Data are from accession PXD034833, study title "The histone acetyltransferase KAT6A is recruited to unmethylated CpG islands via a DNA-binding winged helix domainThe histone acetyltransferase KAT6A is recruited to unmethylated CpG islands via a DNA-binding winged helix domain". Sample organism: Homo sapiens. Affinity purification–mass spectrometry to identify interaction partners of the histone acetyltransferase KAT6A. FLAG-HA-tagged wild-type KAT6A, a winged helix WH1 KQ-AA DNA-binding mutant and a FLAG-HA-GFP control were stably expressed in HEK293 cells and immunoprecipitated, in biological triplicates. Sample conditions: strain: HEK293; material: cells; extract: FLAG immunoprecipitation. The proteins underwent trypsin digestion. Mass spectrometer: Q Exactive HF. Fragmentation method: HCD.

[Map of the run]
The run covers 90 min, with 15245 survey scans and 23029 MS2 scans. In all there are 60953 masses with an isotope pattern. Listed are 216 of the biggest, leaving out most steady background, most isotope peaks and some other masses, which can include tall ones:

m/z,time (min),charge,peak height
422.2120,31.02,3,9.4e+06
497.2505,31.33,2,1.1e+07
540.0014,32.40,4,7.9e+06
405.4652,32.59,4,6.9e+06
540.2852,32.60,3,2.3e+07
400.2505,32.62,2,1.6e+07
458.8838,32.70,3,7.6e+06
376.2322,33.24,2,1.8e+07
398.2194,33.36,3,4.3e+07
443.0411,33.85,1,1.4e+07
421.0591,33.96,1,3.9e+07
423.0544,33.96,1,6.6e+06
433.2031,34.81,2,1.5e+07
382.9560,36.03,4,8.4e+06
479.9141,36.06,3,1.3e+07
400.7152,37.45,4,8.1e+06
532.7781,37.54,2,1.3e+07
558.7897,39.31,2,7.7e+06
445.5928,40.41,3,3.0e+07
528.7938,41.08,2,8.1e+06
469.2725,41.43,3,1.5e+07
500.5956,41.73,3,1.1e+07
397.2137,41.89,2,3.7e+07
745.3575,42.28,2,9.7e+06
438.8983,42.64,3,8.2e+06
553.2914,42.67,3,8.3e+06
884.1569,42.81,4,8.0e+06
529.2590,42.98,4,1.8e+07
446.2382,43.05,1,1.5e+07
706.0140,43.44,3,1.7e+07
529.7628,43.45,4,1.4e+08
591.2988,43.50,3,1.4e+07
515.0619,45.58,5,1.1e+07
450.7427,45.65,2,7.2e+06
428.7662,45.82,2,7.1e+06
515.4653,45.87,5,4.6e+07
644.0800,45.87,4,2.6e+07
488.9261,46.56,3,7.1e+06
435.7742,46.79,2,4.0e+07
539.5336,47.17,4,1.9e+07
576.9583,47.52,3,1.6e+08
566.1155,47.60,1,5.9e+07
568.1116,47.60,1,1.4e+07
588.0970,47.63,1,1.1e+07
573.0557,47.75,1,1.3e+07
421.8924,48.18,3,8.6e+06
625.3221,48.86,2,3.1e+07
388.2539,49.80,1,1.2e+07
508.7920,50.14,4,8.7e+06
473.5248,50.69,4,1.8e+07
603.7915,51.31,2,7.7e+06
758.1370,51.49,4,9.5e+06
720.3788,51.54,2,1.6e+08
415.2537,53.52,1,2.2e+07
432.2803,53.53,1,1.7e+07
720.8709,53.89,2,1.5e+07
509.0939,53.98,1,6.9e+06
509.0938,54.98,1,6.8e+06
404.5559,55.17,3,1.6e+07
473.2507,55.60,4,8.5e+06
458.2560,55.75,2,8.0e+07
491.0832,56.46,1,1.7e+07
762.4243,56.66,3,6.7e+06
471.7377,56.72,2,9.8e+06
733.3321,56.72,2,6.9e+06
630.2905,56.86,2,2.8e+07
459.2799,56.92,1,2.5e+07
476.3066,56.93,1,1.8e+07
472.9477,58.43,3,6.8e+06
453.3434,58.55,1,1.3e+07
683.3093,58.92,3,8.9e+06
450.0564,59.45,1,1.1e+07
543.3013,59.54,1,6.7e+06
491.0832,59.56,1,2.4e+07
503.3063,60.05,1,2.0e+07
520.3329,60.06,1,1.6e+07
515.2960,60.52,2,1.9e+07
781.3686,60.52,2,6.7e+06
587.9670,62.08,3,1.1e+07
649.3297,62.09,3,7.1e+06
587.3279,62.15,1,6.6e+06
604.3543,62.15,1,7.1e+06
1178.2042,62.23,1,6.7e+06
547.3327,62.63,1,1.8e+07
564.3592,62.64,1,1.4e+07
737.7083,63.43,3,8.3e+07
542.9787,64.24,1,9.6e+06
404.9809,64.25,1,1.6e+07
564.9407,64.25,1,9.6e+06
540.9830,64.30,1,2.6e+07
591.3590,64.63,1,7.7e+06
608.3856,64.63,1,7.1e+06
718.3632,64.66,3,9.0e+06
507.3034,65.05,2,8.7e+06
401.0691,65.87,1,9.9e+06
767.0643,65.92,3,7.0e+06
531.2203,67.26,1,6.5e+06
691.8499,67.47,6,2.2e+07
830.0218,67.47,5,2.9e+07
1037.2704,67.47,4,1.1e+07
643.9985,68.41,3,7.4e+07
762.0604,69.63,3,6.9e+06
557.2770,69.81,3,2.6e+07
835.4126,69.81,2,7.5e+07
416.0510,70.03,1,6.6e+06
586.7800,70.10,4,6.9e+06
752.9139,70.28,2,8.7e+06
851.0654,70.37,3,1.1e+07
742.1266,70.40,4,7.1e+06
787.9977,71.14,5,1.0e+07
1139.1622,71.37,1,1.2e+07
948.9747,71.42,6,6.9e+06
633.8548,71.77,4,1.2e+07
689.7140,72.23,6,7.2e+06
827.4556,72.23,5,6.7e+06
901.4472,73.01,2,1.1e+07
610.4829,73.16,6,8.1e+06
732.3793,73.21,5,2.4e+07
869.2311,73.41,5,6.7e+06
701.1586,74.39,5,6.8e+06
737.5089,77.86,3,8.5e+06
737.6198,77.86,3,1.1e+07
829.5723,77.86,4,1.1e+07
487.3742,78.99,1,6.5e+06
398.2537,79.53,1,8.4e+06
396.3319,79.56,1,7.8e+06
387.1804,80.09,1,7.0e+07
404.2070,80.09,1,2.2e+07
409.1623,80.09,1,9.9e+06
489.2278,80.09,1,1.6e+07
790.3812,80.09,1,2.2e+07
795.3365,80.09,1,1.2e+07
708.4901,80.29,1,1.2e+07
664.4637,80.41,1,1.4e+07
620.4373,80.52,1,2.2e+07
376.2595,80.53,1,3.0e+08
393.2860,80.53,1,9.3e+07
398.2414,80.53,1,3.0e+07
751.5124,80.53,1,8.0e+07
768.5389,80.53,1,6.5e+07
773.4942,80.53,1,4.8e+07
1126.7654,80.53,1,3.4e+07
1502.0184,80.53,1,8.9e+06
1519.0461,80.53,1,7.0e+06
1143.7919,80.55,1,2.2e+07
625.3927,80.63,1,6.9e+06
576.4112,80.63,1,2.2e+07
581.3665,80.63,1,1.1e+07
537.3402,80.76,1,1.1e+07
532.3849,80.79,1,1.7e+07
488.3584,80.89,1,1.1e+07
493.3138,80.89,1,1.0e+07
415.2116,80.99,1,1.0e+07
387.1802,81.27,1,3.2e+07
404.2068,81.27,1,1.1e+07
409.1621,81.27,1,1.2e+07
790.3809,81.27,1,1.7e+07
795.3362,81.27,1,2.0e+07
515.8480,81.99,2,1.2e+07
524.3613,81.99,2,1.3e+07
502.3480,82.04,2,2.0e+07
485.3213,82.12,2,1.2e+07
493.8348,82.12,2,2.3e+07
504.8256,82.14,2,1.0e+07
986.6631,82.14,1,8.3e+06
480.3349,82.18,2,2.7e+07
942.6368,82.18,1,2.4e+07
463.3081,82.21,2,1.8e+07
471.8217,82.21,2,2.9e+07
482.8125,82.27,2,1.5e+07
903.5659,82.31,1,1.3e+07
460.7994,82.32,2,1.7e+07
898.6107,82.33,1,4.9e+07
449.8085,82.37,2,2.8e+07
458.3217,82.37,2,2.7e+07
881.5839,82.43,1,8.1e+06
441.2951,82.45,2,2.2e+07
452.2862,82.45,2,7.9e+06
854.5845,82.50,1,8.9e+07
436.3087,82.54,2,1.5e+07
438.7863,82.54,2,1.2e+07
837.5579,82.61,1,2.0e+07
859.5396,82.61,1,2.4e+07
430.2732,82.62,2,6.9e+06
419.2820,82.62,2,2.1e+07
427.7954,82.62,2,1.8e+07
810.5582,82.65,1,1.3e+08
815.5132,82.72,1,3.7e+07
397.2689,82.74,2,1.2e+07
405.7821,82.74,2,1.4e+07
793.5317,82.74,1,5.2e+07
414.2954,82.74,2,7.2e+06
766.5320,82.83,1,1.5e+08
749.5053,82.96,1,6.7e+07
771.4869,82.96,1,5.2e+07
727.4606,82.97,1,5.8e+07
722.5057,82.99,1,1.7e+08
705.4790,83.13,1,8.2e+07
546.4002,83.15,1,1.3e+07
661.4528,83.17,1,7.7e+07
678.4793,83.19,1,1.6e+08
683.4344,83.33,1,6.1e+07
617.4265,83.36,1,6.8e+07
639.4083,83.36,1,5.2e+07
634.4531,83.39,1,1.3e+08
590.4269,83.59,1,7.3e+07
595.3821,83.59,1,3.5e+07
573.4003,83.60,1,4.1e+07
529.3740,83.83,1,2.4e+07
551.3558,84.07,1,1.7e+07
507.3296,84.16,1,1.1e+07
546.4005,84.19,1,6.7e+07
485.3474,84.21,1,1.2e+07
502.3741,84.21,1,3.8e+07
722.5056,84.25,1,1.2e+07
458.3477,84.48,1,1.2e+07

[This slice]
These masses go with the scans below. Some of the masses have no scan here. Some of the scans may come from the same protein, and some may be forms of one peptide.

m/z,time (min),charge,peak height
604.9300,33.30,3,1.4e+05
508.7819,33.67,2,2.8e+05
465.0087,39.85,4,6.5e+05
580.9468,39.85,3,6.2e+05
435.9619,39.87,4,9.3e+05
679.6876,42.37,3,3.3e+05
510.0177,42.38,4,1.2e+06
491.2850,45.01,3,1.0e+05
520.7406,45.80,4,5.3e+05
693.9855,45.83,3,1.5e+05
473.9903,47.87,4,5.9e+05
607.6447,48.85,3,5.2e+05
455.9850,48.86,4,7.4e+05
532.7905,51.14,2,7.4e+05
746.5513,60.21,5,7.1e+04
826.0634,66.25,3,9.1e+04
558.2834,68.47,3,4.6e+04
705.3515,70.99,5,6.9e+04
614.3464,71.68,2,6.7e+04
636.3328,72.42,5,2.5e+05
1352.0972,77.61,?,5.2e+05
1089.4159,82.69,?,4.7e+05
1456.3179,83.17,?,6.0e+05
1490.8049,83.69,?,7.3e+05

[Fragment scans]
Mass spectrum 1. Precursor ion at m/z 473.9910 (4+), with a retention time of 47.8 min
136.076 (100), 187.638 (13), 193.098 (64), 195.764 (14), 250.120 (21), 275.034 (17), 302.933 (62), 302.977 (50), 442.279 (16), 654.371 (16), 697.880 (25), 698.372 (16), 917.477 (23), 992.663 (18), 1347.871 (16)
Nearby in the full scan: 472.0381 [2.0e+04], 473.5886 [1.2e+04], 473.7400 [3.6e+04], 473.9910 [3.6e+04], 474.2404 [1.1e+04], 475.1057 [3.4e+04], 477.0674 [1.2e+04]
Peak labels: 136.076 imm. Y, 193.098 a2, 697.880 y12^2, 917.477 y8, 654.371 y11^2, 442.279 y4
Proposed peptides:
1. GYNYSYKVSEMKVRPA isolated at M+1 - 90%
Protein: Ficolin-2 (FCN2, Q15485)

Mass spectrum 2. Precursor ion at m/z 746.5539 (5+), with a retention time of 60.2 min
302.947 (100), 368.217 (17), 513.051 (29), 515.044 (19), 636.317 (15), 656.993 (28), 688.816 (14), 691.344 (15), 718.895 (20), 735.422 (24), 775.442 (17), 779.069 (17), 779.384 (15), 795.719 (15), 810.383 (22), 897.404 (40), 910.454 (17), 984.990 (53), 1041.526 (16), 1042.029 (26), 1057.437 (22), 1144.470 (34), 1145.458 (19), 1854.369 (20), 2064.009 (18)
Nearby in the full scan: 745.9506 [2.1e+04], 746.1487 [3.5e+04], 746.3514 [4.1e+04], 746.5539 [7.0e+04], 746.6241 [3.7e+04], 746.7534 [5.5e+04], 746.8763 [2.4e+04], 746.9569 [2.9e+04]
Peak labels: 984.990 b18^2, 897.404 y8, 1144.470 y10, 656.993 b18^3, 1042.029 b19^2 isotope, 735.422 b6, 810.383 y7, 1057.437 y9, 718.895 b13^2, 1145.458 y20^2, 2064.009 b19-H2O, 775.442 b14^2, 368.217 b6^2, 1041.526 b19^2, 636.317 y5
Proposed peptides:
1. HRSLLQPNKFGGTIC[Carbamidomethyl]SGDIWDQASC[Carbamidomethyl]SSSTTC[Carbamidomethyl]VR isolated at M+3 - 90%
Protein: Complement component C8 alpha chain (C8A, P07357)

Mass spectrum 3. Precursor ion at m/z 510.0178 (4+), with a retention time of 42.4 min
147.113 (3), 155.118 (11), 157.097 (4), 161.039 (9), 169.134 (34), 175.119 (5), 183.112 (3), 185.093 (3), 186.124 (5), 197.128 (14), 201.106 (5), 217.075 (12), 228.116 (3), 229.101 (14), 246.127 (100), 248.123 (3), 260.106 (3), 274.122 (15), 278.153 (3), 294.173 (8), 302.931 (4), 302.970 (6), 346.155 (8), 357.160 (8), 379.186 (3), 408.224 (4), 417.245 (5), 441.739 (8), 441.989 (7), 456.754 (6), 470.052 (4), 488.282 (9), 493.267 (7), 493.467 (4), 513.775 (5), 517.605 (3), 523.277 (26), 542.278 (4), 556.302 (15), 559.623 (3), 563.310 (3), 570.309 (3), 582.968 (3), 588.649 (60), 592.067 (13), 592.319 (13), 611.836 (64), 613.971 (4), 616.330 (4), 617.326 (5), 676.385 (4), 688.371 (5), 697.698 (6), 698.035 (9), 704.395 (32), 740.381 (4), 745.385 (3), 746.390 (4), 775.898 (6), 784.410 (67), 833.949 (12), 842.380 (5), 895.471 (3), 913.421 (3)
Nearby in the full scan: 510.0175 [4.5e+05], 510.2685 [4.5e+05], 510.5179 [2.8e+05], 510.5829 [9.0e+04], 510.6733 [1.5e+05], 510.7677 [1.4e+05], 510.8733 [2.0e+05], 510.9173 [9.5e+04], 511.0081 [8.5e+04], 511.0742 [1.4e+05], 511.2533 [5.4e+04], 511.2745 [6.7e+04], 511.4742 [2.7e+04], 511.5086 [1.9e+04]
Peak labels: 246.127 a2, 784.410 y13^2, 611.836 y10^2, 588.649 y15^3, 169.134 int PV-CO, 704.395 y12^2, 523.277 y13^3, 274.122 b2, 556.302 y14^3, 197.128 int PV, 833.949 y14^2, 441.739 y15^4, 357.160 int PVC[Carbamidomethyl], 346.155 int C[Carbamidomethyl]GK, 294.173 y4^2, 441.989 y15^4 isotope, 775.898 y13-NH3^2, 456.754 y7^2, 186.124 int GK, 513.775 y8^2, 175.119 y1, 542.278 int PVC[Carbamidomethyl]GK, 408.224 y6^2, 570.309 y4-NH3, 895.471 y7-NH3, 260.106 int VC[Carbamidomethyl], 563.310 y9^2
Proposed peptides:
1. C[Carbamidomethyl]LPVC[Carbamidomethyl]GKPVNPVEQRQR - 99%
Protein: Complement C1r subcomponent (C1R, P00736)

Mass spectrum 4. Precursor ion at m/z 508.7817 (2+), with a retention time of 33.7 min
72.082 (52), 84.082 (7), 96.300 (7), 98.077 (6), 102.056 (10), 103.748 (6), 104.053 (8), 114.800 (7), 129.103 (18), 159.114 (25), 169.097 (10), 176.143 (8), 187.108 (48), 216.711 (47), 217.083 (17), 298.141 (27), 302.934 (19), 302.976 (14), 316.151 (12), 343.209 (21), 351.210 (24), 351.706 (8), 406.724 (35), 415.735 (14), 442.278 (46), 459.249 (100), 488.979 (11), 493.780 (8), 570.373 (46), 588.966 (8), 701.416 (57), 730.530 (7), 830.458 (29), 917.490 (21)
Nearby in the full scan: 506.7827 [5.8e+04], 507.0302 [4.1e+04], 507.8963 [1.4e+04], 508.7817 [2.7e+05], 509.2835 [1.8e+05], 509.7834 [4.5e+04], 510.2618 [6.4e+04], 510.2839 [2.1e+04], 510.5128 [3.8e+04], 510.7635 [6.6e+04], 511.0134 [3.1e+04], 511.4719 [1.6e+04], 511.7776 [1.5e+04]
Peak labels: 459.249 y8^2, 701.416 y6, 72.082 imm. V, 187.108 b2, 570.373 y5, 442.278 y4, 406.724 b7-H2O^2, 830.458 b7, 298.141 b3-H2O, 159.114 a2, 351.210 y6^2, 917.490 y8, 343.209 y3, 217.083 int SE, 415.735 b7^2, 316.151 b3, 169.097 b2-H2O, 102.056 imm. E, 104.053 imm. M, 84.082 imm. K-NH3
Proposed peptides:
1. VSEMKVRPA - 99%
Protein: Ficolin-2 (FCN2, Q15485) (or a close relative)

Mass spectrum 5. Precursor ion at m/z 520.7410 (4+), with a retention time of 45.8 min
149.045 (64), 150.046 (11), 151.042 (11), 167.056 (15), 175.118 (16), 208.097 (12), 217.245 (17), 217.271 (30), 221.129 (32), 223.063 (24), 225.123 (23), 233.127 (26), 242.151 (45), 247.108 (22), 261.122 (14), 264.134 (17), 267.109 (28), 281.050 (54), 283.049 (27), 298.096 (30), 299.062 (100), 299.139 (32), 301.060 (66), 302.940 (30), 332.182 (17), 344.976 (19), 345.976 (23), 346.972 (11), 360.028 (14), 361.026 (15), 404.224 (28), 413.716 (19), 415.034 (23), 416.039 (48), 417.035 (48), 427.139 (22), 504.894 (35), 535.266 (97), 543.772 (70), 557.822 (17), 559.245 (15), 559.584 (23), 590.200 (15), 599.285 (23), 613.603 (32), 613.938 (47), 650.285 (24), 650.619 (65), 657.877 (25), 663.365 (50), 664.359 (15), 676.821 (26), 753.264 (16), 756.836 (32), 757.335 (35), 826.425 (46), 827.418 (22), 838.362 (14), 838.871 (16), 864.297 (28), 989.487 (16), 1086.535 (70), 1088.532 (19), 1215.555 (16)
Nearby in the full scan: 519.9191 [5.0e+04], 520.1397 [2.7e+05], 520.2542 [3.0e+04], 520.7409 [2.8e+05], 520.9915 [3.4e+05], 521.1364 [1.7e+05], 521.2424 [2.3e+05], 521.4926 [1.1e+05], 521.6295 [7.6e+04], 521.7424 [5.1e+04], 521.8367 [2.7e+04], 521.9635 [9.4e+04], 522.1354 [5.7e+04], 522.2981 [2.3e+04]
Peak labels: 535.266 y4, 1086.535 y8, 543.772 y8^2, 663.365 y5, 613.938 y13^3 isotope, 826.425 y6, 242.151 b2, 504.894 y11^3, 757.335 y11^2 isotope, 613.603 y13^3, 756.836 y11^2, 404.224 y3, 676.821 y10^2, 599.285 y9-H2O^2, 225.123 b2-NH3, 559.584 b12^3, 427.139 int C[Carbamidomethyl]HE, 413.716 y6^2, 332.182 y5^2, 989.487 y7, 838.871 b12^2, 175.118 y1, 559.245 y12^3, 590.200 int YC[Carbamidomethyl]HE, 838.362 y12^2
Proposed peptides:
1. IQYYC[Carbamidomethyl]HEPYYKMQTR - 99%
Protein: Complement C1r subcomponent (C1R, P00736)

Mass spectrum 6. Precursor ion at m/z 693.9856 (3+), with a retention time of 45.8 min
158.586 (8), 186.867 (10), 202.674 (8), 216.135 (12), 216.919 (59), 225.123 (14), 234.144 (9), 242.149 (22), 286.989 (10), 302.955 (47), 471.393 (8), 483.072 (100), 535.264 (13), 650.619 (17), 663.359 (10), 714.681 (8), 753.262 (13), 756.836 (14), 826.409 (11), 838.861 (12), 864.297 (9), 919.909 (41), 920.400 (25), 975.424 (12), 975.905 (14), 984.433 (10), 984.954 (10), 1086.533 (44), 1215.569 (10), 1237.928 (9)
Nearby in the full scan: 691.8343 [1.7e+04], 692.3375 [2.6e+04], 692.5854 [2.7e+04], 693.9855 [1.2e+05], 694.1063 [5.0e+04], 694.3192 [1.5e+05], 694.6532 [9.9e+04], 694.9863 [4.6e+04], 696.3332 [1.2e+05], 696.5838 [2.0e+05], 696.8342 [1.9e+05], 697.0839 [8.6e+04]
Same neutral mass as scan 5, at another charge and at about the same time. Shared peaks include that scan's b2, b12^2, y4, y5, y8 and y11^2.
Peak labels: 1086.533 y8, 242.149 b2, 756.836 y11^2, 225.123 b2-NH3, 535.264 y4, 838.861 b12^2, 975.424 y14-NH3^2, 1215.569 y9, 663.359 y5
Proposed peptides:
1. IQYYC[Carbamidomethyl]HEPYYKMQTR - 99%
Protein: Complement C1r subcomponent (C1R, P00736)

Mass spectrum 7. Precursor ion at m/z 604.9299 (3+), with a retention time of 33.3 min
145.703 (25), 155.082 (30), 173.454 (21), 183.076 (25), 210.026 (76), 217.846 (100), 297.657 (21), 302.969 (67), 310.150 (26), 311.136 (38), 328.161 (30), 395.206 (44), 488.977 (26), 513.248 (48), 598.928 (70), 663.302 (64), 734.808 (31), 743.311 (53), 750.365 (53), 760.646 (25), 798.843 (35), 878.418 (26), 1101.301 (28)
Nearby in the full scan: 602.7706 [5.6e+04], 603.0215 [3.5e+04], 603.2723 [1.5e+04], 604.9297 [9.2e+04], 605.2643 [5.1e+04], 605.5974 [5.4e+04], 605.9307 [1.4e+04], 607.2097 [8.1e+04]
Peak labels: 598.928 parent-H2O^3, 663.302 y11^2, 743.311 y12^2, 750.365 y6, 513.248 y8^2, 311.136 b3-NH3, 798.843 y13-NH3^2, 734.808 y12-NH3^2, 328.161 b3, 878.418 y7, 310.150 b3-H2O, 183.076 b2-NH3
Proposed peptides:
1. QAQC[Carbamidomethyl]GQDFQC[Carbamidomethyl]KETGR - 90%
Protein: Complement component C8 alpha chain (C8A, P07357)

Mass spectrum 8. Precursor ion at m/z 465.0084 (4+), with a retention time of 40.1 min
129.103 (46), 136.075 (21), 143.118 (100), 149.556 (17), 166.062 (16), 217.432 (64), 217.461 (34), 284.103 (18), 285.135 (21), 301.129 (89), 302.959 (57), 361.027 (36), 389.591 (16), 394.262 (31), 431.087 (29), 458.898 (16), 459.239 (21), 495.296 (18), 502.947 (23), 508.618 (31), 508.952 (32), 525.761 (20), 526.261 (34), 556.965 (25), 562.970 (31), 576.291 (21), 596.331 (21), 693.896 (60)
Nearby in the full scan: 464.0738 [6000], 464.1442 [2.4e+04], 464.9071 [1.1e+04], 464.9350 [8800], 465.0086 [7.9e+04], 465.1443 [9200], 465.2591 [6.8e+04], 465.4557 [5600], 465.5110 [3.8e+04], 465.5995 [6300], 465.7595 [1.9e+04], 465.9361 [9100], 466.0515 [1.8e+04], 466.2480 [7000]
Peak labels: no ion series assigned
Proposed peptides: unassigned

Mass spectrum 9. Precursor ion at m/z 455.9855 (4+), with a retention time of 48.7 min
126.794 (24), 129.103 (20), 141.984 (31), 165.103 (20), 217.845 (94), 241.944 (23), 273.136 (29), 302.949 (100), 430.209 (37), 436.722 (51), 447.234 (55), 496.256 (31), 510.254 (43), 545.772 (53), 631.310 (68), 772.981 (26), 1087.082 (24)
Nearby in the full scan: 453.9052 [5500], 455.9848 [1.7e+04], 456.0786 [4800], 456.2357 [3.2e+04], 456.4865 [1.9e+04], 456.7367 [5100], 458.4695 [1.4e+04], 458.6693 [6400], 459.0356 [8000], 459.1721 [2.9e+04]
Peak labels: 631.310 b12^2, 447.234 y3, 545.772 b10^2, 436.722 b8^2, 510.254 b9^2, 430.209 y3-NH3, 129.103 y1-H2O
Proposed peptides:
1. YLRGTHGSFANGINWK - 90%
Protein: Ficolin-2 (FCN2, Q15485)

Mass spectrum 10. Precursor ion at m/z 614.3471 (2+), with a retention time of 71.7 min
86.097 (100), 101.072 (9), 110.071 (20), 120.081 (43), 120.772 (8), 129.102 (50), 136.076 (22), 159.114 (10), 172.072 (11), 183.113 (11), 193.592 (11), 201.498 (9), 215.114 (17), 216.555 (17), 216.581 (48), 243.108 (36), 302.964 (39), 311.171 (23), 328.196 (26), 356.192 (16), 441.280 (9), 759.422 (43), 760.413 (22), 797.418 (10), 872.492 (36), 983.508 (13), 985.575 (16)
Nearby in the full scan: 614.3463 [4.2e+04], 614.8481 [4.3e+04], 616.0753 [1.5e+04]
Peak labels: 86.097 imm. L/I, 759.422 y6, 243.108 b4, 872.492 y7, 328.196 a5, 215.114 a4, 356.192 b5, 985.575 y8, 983.508 b10, 172.072 b3, 797.418 b9
Proposed peptides:
1. GGGALLGDRWIL - 99%
Protein: Complement C1r subcomponent (C1R, P00736) (or a close relative)

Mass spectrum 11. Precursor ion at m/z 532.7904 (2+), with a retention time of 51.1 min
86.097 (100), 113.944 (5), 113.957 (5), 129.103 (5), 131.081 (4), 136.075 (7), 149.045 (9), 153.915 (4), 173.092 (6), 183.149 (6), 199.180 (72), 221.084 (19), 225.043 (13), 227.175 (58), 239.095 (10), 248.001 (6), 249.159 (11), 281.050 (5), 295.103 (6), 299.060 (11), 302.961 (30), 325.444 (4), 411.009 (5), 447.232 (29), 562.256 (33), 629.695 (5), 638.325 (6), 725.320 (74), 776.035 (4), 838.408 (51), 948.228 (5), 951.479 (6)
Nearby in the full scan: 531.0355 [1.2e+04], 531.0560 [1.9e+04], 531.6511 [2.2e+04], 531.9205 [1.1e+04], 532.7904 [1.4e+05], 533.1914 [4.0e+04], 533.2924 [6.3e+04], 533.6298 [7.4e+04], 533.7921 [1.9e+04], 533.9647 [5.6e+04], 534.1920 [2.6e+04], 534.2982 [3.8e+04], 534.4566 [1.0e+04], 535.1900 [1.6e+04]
Peak labels: 86.097 imm. L/I, 725.320 y6, 199.180 a2, 227.175 b2, 838.408 y7, 562.256 y5, 447.232 y4, 136.075 imm. Y, 951.479 y8
Proposed peptides:
1. LLIYDASNR - 90%
Protein: Immunoglobulin kappa variable 3D-11 (IGKV3D-11, A0A0A0MRZ8) (or a close relative)

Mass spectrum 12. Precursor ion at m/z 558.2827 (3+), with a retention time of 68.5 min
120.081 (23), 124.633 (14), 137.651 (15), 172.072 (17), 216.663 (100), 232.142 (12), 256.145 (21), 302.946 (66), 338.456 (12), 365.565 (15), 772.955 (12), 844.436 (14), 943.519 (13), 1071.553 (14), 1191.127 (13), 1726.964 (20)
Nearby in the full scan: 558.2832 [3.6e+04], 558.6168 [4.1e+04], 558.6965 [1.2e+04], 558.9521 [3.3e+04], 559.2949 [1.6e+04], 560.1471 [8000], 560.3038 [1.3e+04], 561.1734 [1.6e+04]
Peak labels: 120.081 imm. F, 172.072 b2, 844.436 y7, 1071.553 y9, 943.519 y8, 232.142 y2
Proposed peptides:
1. GNFPWQVFTNIHGR - 90%
Protein: Complement C1r subcomponent (C1R, P00736)

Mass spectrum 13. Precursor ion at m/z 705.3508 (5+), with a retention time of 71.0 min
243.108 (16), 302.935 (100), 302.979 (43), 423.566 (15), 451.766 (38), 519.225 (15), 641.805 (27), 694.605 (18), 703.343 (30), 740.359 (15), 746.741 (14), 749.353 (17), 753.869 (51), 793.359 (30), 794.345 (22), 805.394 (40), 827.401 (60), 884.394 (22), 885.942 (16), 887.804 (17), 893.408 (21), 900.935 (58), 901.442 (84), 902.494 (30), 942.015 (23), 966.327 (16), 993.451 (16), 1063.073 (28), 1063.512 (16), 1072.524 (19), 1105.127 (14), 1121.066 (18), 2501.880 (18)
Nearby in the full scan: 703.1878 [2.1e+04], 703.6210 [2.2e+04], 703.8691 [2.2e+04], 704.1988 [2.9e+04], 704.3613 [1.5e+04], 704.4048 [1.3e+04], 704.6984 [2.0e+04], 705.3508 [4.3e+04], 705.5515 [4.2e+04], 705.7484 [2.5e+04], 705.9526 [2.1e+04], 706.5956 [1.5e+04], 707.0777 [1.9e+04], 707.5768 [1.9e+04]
Peak labels: 901.442 y15^2 isotope, 827.401 y14^2, 900.935 y15^2, 753.869 y13^2, 805.394 b15^2, 451.766 y7^2, 703.343 y12^2, 641.805 b12^2, 1121.066 y19^2
Proposed peptides:
1. QRPPDLDTSSNAVDLLFFTDESGDSRGWKLR - 60%
2. anything else - 40%
Protein: Complement C1r subcomponent (C1R, P00736), if the peptide is right

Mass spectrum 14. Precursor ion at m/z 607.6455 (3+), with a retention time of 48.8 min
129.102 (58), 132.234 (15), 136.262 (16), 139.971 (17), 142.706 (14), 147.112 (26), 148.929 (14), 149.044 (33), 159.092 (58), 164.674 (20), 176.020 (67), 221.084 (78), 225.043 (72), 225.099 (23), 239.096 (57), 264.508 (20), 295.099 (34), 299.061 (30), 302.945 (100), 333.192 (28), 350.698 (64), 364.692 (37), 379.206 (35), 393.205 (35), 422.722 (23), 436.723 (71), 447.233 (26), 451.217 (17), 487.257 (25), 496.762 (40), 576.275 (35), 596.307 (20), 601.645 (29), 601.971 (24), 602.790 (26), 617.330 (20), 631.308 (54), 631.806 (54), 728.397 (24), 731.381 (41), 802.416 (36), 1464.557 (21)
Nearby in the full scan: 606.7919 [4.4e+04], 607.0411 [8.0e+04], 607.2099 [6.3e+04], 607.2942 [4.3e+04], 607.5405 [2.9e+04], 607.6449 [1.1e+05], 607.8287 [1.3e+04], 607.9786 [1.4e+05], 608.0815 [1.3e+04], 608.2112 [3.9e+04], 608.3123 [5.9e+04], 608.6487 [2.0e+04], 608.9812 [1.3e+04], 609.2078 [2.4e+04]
Same neutral mass as scan 9, in a different charge state and at about the same time. The peaks in common include that scan's b8^2, b12^2 and y3.
Peak labels: 436.723 b8^2, 159.092 imm. W, 129.102 y1-H2O, 631.806 b12^2 isotope, 631.308 b12^2, 731.381 y6, 364.692 b6^2, 802.416 y7, 393.205 b7^2, 601.645 parent-H2O^3, 333.192 y2, 147.112 y1, 447.233 y3, 602.790 b11^2, 728.397 b6, 601.971 parent-NH3^3, 617.330 y5
Proposed peptides:
1. YLRGTHGSFANGINWK - 99%
Protein: Ficolin-2 (FCN2, Q15485)

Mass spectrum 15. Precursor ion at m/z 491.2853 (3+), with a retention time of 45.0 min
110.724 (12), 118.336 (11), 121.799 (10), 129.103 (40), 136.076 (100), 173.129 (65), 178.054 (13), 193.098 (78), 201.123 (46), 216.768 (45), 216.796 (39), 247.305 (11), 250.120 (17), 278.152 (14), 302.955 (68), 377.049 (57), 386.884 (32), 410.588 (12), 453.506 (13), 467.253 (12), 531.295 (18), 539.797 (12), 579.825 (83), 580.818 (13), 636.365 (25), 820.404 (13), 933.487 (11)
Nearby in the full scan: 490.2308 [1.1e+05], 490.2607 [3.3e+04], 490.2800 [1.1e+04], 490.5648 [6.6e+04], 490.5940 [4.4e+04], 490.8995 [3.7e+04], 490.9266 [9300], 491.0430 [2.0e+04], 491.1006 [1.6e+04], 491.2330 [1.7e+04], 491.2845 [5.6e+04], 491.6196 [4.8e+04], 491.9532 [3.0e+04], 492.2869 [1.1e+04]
Peak labels: 579.825 y10^2, 173.129 a2, 201.123 b2, 386.884 y10^3, 636.365 y11^2, 531.295 y9^2, 820.404 y7, 467.253 y8^2, 933.487 y8
Proposed peptides:
1. SLLPKLSC[Carbamidomethyl]GVKNR - 90%
Protein: Complement factor I (CFI, P05156)

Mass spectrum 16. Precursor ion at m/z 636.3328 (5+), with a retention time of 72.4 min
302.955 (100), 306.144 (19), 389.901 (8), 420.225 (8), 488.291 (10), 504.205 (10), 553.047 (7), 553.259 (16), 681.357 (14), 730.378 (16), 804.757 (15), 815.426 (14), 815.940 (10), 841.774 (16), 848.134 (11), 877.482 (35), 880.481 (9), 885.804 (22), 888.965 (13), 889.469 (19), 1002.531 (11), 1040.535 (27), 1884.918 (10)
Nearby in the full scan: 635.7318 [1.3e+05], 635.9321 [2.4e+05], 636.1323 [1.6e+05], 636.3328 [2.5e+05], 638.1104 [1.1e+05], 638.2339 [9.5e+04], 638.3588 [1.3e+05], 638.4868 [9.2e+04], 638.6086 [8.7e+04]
Peak labels: 1040.535 y9, 306.144 int TGF, 889.469 y15^2 isotope, 553.259 y5, 730.378 y12^2, 804.757 y21^3, 815.426 y14^2, 681.357 y6, 888.965 y15^2, 1002.531 y17^2, 504.205 b5-H2O, 420.225 int YQK
Proposed peptides:
1. TDTGFLQTLGHNLFGIYQKYPVKYGEGK isolated at M+3 - 90%
Protein: Intelectin-1 (ITLN1, Q8WWA0)

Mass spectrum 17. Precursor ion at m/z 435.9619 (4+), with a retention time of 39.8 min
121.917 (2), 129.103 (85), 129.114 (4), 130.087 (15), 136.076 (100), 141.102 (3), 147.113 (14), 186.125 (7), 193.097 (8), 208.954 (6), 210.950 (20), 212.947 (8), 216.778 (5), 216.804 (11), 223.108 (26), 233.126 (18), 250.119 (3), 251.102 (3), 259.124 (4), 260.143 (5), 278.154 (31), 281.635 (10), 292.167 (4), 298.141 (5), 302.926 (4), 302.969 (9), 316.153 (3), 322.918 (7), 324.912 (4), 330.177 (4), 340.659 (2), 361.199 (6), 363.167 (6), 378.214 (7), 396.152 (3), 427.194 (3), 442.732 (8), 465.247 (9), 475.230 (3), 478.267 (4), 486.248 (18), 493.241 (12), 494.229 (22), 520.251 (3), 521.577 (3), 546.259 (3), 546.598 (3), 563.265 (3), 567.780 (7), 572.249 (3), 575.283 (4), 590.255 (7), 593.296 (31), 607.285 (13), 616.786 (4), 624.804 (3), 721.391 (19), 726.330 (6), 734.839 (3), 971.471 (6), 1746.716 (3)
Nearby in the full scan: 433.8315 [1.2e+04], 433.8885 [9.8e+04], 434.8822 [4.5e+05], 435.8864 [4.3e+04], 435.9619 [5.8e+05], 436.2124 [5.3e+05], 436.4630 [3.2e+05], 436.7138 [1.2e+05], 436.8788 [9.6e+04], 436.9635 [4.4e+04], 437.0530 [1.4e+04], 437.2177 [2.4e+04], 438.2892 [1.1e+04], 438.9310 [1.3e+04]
Peak labels: 136.076 imm. Y, 129.103 y1-H2O, 593.296 y5, 278.154 y2, 223.108 int YS-CO, 494.229 y4, 721.391 y6, 486.248 y8^2, 130.087 y1-NH3, 147.113 y1, 607.285 b6, 493.241 b5, 465.247 a5, 442.732 y7^2, 590.255 b6-NH3, 567.780 y9^2, 186.125 int GK, 726.330 y12-NH3^2, 361.199 y6^2, 260.143 y2-H2O, 298.141 int VSE-H2O, 330.177 b4, 478.267 int SYKV, 575.283 y5-H2O, 292.167 int YK, 475.230 b5-H2O, 251.102 int YS, 316.153 int VSE, 624.804 y10^2, 734.839 y12^2
Proposed peptides:
1. SGKGYNYSYKVSEMK - 99%
Protein: Ficolin-2 (FCN2, Q15485)

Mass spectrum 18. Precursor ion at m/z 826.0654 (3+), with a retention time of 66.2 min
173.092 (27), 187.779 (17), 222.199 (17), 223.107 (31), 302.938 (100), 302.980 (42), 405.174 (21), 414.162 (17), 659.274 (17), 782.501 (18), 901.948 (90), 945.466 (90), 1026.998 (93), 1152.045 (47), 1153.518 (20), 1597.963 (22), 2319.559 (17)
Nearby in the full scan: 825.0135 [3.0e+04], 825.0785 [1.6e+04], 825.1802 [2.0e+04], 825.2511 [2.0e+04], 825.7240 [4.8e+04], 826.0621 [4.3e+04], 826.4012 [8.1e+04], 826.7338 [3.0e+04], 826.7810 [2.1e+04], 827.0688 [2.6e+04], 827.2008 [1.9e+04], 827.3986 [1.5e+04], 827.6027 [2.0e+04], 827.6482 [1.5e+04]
Peak labels: 1026.998 y17^2, 945.466 y16^2, 901.948 y15^2, 1152.045 y19^2, 173.092 b2, 405.174 b4-H2O, 414.162 int SYY
Proposed peptides:
1. TASYYSPYGQREFTAGFVQFR isolated at M+1 - 60%
2. anything else - 40%
Protein: Intelectin-1 (ITLN1, Q8WWA0), if the peptide is right

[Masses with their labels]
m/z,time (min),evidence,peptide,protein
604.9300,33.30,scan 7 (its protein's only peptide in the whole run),QAQC[Carbamidomethyl]GQDFQC[Carbamidomethyl]KETGR,C8A (rests on one peptide)
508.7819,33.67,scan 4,VSEMKVRPA,FCN2 (or a close relative)
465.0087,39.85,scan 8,no label,-
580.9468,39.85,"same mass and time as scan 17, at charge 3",SGKGYNYSYKVSEMK,FCN2
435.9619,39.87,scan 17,SGKGYNYSYKVSEMK,FCN2
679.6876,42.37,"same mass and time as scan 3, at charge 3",C[Carbamidomethyl]LPVC[Carbamidomethyl]GKPVNPVEQRQR,C1R
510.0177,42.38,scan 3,C[Carbamidomethyl]LPVC[Carbamidomethyl]GKPVNPVEQRQR,C1R
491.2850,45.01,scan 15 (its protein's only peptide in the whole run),SLLPKLSC[Carbamidomethyl]GVKNR,CFI (rests on one peptide)
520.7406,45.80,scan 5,IQYYC[Carbamidomethyl]HEPYYKMQTR,C1R
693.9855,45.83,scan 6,IQYYC[Carbamidomethyl]HEPYYKMQTR,C1R
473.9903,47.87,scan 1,GYNYSYKVSEMKVRPA isolated at M+1,FCN2
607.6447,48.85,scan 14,YLRGTHGSFANGINWK,FCN2
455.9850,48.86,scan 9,YLRGTHGSFANGINWK,FCN2
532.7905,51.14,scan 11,LLIYDASNR,IGKV3D-11 (or a close relative)
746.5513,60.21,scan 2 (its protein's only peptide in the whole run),HRSLLQPNKFGGTIC[Carbamidomethyl]SGDIWDQASC[Carbamidomethyl]SSSTTC[Carbamidomethyl]VR isolated at M+3,C8A (rests on one peptide)
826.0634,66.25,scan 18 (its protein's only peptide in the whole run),TASYYSPYGQREFTAGFVQFR isolated at M+1 (uncertain),"ITLN1, if the peptide is right (rests on one peptide)"
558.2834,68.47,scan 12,GNFPWQVFTNIHGR,C1R
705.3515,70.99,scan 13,QRPPDLDTSSNAVDLLFFTDESGDSRGWKLR (uncertain),"C1R, if the peptide is right"
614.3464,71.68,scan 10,GGGALLGDRWIL,C1R (or a close relative)
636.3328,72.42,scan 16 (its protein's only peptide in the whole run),TDTGFLQTLGHNLFGIYQKYPVKYGEGK isolated at M+3,ITLN1 (rests on one peptide)
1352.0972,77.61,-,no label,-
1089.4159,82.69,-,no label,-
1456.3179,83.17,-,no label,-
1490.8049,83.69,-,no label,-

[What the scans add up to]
- Scans 1, 4, 9, 14 and 17: 4 peptides of Ficolin-2 (FCN2, Q15485). These scans cover residues 279-313 of its 313 residues. 1 of the peptides could also come from a close relative.
- Scans 2 and 7: 2 peptides of Complement component C8 alpha chain (C8A, P07357). These scans cover residues 60-107 of its 584 residues.
- Scans 3, 5, 6, 10 and 12: 4 peptides of Complement C1r subcomponent (C1R, P00736). These scans cover residues 402-416, 447-463 and 473-498 of its 705 residues. 1 of the peptides could also come from a close relative. Scan 13 may belong here too.